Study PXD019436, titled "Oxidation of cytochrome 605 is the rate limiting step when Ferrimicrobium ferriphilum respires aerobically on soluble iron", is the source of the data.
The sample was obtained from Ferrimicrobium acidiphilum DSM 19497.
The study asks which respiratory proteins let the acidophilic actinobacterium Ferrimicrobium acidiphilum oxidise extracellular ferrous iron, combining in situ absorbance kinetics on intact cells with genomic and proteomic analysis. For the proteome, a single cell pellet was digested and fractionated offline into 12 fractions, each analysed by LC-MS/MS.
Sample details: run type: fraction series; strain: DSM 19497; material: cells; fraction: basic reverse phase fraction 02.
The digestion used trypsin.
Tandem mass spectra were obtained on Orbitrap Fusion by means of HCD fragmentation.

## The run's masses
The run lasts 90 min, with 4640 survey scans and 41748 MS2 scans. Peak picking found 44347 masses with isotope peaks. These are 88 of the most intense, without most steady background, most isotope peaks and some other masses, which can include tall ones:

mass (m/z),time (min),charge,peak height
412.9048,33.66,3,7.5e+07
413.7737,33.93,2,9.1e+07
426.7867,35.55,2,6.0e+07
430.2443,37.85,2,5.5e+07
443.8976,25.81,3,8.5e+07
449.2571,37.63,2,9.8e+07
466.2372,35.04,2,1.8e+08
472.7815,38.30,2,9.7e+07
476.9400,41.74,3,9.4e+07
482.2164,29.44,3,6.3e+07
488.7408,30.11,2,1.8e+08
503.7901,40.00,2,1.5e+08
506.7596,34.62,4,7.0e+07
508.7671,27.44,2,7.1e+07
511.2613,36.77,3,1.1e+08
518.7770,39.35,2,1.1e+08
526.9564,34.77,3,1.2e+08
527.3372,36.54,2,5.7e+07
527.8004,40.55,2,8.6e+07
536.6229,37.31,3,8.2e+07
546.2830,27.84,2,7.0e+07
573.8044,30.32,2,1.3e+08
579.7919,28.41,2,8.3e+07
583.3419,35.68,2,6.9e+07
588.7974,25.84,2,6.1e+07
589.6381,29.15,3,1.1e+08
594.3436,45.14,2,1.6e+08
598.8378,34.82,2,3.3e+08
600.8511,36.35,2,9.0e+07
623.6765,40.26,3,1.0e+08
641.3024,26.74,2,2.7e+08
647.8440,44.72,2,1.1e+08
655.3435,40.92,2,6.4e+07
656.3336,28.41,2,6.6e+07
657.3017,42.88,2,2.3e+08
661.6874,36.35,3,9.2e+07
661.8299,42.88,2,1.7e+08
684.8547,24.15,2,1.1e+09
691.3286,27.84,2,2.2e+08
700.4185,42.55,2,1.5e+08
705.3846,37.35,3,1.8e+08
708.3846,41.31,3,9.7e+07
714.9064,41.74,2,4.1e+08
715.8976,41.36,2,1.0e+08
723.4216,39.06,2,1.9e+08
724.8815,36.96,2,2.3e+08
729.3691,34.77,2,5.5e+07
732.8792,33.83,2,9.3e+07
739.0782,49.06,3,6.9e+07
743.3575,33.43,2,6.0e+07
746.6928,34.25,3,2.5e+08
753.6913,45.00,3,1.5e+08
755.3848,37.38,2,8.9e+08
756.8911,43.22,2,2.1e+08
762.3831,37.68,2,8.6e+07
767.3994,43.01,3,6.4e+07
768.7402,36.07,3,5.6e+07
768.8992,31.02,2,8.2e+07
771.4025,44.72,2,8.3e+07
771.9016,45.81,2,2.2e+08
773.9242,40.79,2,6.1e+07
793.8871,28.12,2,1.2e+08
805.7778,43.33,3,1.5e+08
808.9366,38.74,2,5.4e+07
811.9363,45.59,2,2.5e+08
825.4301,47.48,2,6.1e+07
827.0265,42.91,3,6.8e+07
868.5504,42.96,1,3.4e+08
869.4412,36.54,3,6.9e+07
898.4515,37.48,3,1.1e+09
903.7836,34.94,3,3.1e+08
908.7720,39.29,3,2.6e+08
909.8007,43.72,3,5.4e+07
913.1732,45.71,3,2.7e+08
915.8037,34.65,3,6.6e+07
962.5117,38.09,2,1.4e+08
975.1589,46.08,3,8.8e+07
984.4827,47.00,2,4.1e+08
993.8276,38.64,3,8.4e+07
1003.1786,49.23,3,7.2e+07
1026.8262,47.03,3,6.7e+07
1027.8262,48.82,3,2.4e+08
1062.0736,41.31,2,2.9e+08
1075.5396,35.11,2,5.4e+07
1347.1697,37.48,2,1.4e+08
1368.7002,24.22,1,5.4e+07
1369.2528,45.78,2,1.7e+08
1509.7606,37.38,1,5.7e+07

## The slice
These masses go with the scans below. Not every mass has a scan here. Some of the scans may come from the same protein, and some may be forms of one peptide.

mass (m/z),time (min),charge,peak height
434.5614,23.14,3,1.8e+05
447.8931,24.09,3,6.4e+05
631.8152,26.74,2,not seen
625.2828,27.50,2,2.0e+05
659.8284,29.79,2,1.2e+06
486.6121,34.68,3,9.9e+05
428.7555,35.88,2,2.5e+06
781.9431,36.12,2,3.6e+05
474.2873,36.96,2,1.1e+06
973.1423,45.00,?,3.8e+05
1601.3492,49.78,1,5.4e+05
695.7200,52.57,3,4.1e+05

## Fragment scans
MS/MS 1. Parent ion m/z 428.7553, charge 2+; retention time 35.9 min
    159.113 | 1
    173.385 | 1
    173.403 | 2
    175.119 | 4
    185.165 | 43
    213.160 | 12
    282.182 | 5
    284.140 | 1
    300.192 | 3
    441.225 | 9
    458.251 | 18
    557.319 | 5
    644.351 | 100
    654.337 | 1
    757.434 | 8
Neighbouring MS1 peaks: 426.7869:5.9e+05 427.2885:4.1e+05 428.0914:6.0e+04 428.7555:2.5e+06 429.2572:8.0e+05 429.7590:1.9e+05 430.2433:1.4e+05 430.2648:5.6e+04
Proposed peptide: VISVPWR
Assignment confidence: 99%
Annotation: 175.119 (y1) | 185.165 (a2) | 213.160 (b2) | 282.182 (b3-H2O) | 284.140 (PW internal) | 300.192 (b3) | 441.225 (y3-NH3) | 458.251 (y3) | 557.319 (y4) | 644.351 (y5) | 757.434 (y6)

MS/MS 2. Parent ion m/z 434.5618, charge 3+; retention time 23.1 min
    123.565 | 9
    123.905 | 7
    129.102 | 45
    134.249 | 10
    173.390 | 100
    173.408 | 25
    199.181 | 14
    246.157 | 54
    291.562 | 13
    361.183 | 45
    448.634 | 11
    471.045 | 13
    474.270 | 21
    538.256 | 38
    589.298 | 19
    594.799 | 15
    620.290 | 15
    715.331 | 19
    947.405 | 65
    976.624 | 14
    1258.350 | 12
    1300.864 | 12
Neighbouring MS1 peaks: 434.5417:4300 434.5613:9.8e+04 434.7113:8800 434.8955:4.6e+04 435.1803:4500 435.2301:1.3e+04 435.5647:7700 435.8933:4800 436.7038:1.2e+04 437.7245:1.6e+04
Proposed peptide: ILKNEDDIDAR
Assignment confidence: 99%
Annotation: 199.181 (a2) | 246.157 (y2) | 361.183 (y3) | 474.270 (y4) | 538.256 (y9²⁺) | 589.298 (y5) | 594.799 (y10²⁺) | 947.405 (y8)

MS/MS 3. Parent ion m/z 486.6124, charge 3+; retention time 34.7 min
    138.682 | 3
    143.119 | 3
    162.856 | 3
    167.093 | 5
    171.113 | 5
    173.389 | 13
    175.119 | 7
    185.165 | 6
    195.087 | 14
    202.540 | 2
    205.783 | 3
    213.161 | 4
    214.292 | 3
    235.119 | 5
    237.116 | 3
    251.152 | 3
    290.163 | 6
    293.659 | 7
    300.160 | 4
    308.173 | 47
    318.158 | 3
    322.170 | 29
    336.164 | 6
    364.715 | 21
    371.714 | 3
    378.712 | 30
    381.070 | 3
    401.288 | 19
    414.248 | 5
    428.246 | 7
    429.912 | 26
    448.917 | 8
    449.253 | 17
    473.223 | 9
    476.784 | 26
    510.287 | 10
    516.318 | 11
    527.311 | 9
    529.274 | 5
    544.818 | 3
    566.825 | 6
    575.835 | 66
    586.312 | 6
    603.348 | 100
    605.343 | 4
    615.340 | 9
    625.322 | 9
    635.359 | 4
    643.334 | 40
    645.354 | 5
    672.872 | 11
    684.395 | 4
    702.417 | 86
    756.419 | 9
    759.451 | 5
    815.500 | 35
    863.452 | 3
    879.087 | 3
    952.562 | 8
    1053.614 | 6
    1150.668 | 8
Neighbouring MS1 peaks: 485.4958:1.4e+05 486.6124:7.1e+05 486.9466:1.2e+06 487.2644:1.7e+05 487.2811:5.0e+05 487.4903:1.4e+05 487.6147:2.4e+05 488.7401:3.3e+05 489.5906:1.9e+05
Proposed peptide: LGHPTHLVSDLLR
Assignment confidence: 99%
Annotation: 143.119 (a2) | 167.093 (GH-CO internal) | 171.113 (b2) | 175.119 (y1) | 185.165 (LV-CO internal) | 195.087 (GH internal) | 213.161 (LV internal) | 235.119 (HP internal) | 251.152 (HL internal) | 290.163 (b3-H2O) | 308.173 (b3) | 322.170 (b6²⁺) | 378.712 (b7²⁺) | 401.288 (y3) | 428.246 (b8²⁺) | 429.912 (y11³⁺) | 448.917 (y12³⁺) | 449.253 (PTHL internal) | 476.784 (y8²⁺) | 516.318 (y4) | 527.311 (y9²⁺) | 529.274 (b10²⁺) | 566.825 (y10-H2O²⁺) | 575.835 (y10²⁺) | 603.348 (y5) | 615.340 (a6) | 625.322 (b6-H2O) | 635.359 (y11-H2O²⁺) | 643.334 (b6) | 672.872 (y12²⁺) | 702.417 (y6) | 756.419 (b7) | 815.500 (y7) | 952.562 (y8) | 1053.614 (y9) | 1150.668 (y10)

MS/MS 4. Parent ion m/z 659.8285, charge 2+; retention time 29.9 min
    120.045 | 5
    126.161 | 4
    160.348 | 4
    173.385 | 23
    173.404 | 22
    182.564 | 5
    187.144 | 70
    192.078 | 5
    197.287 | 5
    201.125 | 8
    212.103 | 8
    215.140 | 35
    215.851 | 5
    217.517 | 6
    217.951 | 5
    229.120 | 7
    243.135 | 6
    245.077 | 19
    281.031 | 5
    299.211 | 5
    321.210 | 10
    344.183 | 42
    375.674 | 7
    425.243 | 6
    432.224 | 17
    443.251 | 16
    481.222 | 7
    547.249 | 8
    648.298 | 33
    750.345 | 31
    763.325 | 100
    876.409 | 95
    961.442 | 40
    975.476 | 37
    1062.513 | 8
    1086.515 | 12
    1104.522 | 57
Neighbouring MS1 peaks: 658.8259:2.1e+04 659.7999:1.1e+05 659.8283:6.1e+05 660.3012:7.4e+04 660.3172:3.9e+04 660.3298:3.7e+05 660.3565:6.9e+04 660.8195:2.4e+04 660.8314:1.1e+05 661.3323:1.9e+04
Proposed peptide: TIEVLN(+0.98)TDAEGR
Assignment confidence: 99%
Annotation: 187.144 (a2) | 201.125 (EV-CO internal) | 215.140 (b2) | 229.120 (EV internal) | 243.135 (IE internal) | 344.183 (b3) | 425.243 (b4-H2O) | 432.224 (y4) | 443.251 (b4) | 547.249 (y5) | 648.298 (y6) | 763.325 (y7) | 876.409 (y8) | 975.476 (y9) | 1086.515 (y10-H2O) | 1104.522 (y10)

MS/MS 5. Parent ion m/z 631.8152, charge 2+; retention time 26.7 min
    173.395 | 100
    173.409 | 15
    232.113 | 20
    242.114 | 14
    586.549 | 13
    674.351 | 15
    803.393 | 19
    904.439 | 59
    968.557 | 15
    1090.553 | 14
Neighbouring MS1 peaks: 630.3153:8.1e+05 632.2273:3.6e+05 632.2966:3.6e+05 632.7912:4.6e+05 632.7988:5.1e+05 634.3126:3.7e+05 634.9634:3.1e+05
Proposed peptide: ATSVTEAELDAR
Assignment confidence: 90%
Annotation: 242.114 (b3-H2O) | 674.351 (y6) | 803.393 (y7) | 904.439 (y8) | 1090.553 (y10)

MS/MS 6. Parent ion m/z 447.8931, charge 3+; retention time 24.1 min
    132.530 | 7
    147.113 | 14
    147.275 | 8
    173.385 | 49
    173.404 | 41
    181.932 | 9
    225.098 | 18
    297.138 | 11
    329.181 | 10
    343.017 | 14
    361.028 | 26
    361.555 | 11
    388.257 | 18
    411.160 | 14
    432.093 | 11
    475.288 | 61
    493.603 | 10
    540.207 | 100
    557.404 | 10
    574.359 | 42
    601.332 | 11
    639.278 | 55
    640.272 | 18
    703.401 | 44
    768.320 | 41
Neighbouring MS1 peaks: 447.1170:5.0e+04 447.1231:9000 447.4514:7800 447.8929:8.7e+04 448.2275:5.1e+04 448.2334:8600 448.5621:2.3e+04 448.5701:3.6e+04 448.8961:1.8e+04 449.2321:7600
Proposed peptide: SHADEVEVSAAVK
Assignment confidence: 99%
Annotation: 147.113 (y1) | 225.098 (b2) | 329.181 (VSAA internal) | 388.257 (y4) | 411.160 (b4) | 475.288 (y5) | 540.207 (b5) | 574.359 (y6) | 639.278 (b6) | 703.401 (y7) | 768.320 (b7)

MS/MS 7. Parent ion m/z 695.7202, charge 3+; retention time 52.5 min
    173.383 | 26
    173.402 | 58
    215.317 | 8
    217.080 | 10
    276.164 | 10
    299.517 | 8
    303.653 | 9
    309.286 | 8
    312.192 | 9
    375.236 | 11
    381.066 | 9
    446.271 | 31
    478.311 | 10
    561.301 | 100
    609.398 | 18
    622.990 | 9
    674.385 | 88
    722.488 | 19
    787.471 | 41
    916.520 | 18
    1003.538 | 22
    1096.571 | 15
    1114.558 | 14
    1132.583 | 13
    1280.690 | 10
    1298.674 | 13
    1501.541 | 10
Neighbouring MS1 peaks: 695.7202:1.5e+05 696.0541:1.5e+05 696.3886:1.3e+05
Proposed peptide: LVLEITESVALQDIDSAIR
Assignment confidence: 60%
Annotation: 446.271 (y4) | 561.301 (y5) | 674.385 (y6)

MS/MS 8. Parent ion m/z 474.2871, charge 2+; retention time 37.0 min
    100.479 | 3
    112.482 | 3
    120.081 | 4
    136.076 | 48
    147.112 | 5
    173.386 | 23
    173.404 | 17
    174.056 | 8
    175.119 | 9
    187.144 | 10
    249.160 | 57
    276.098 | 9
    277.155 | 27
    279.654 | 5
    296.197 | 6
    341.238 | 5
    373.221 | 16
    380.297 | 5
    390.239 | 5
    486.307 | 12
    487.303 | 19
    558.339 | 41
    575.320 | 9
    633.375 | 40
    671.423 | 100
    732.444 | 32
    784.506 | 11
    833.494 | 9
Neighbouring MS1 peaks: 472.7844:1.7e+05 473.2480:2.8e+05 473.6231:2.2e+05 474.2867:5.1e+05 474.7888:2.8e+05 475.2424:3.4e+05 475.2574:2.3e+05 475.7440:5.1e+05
Proposed peptide: YLLAQLAR
Assignment confidence: 99%
Annotation: 136.076 (immonium Y) | 175.119 (y1) | 249.160 (a2) | 277.155 (b2) | 390.239 (b3) | 487.303 (y4) | 558.339 (y5) | 671.423 (y6) | 784.506 (y7)

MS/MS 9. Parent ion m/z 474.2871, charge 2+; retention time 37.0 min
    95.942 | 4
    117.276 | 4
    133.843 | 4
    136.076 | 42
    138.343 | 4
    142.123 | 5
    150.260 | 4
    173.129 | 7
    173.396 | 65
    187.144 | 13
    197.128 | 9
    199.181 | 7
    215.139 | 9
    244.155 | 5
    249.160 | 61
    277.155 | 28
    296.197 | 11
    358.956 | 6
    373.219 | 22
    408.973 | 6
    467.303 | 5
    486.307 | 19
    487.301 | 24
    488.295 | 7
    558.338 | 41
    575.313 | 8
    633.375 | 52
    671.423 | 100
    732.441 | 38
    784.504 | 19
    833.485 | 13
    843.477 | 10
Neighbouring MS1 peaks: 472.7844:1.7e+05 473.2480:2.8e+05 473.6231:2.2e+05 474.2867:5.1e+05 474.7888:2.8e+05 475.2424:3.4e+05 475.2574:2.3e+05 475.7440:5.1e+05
The same precursor as scan 8 and at about the same time. Recurring here: scan 8's b2, y4, y5, y6 and y7.
Proposed peptide: YLLAQLAR
Assignment confidence: 99%
Annotation: 136.076 (immonium Y) | 244.155 (y4²⁺) | 249.160 (a2) | 277.155 (b2) | 487.301 (y4) | 558.338 (y5) | 671.423 (y6) | 784.504 (y7)

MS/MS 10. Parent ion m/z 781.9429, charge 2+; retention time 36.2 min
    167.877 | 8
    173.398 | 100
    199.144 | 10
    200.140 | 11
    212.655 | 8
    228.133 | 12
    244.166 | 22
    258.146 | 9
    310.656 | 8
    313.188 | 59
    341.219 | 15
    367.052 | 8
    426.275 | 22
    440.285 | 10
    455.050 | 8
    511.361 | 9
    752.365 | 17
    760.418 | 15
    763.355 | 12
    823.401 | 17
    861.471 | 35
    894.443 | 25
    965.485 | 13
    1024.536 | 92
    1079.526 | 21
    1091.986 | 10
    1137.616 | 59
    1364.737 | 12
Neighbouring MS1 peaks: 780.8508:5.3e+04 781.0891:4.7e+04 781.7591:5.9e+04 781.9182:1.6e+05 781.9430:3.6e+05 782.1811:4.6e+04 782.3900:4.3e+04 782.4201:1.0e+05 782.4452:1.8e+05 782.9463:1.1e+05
Proposed peptide: VVNIIYTSGTTGLPK
Assignment confidence: 99%
Annotation: 199.144 (b2) | 200.140 (NI-CO internal) | 228.133 (NI internal) | 244.166 (y2) | 313.188 (b3) | 341.219 (NII internal) | 426.275 (b4) | 440.285 (VNII internal) | 760.418 (y8) | 861.471 (y9) | 1024.536 (y10) | 1137.616 (y11) | 1364.737 (y13)

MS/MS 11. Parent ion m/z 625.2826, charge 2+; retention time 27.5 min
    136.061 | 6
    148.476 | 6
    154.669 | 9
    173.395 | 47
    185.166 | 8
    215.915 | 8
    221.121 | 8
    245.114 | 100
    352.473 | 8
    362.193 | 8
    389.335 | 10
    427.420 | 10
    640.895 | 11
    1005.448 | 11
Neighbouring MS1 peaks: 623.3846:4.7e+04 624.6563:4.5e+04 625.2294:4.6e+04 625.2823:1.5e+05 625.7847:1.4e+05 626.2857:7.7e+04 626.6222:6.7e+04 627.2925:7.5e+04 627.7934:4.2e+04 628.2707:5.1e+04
Proposed peptide: IVYDDPNTSPE
Assignment confidence: 55%
Annotation: 185.166 (a2) | 245.114 (y2) | 1005.448 (b9)

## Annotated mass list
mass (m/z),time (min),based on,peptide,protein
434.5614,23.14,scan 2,ILKNEDDIDAR,tkt3
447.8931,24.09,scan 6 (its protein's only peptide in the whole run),SHADEVEVSAAVK,nreC2 (rests on one peptide)
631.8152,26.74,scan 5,ATSVTEAELDAR,lcfB2
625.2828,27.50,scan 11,IVYDDPNTSPE (uncertain),"tkt3, if the peptide is right"
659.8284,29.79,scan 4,TIEVLN(+0.98)TDAEGR,pepA
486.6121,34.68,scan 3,LGHPTHLVSDLLR,tkt3
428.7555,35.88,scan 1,VISVPWR,tkt3
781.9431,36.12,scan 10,VVNIIYTSGTTGLPK,lcfB2
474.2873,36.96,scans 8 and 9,YLLAQLAR,lcfB2
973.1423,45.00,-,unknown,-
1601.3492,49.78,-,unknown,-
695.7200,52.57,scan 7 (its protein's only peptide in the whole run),LVLEITESVALQDIDSAIR (uncertain),"a variant or close relative of gmr6, if the peptide is right (rests on one peptide)"

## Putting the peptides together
- Scans 1, 2 and 3: 3 peptides of Transketolase (tkt3, A0A0D8FUT9). These scans cover residues 552-569 and 651-663 of its 959 residues. Scan 11 may belong here too.
- Scans 5, 8, 9 and 10: 3 peptides of Long-chain-fatty-acid--CoA ligase (lcfB2, A0A0D8FU49). These scans cover residues 180-191, 201-215 and 556-563 of its 578 residues.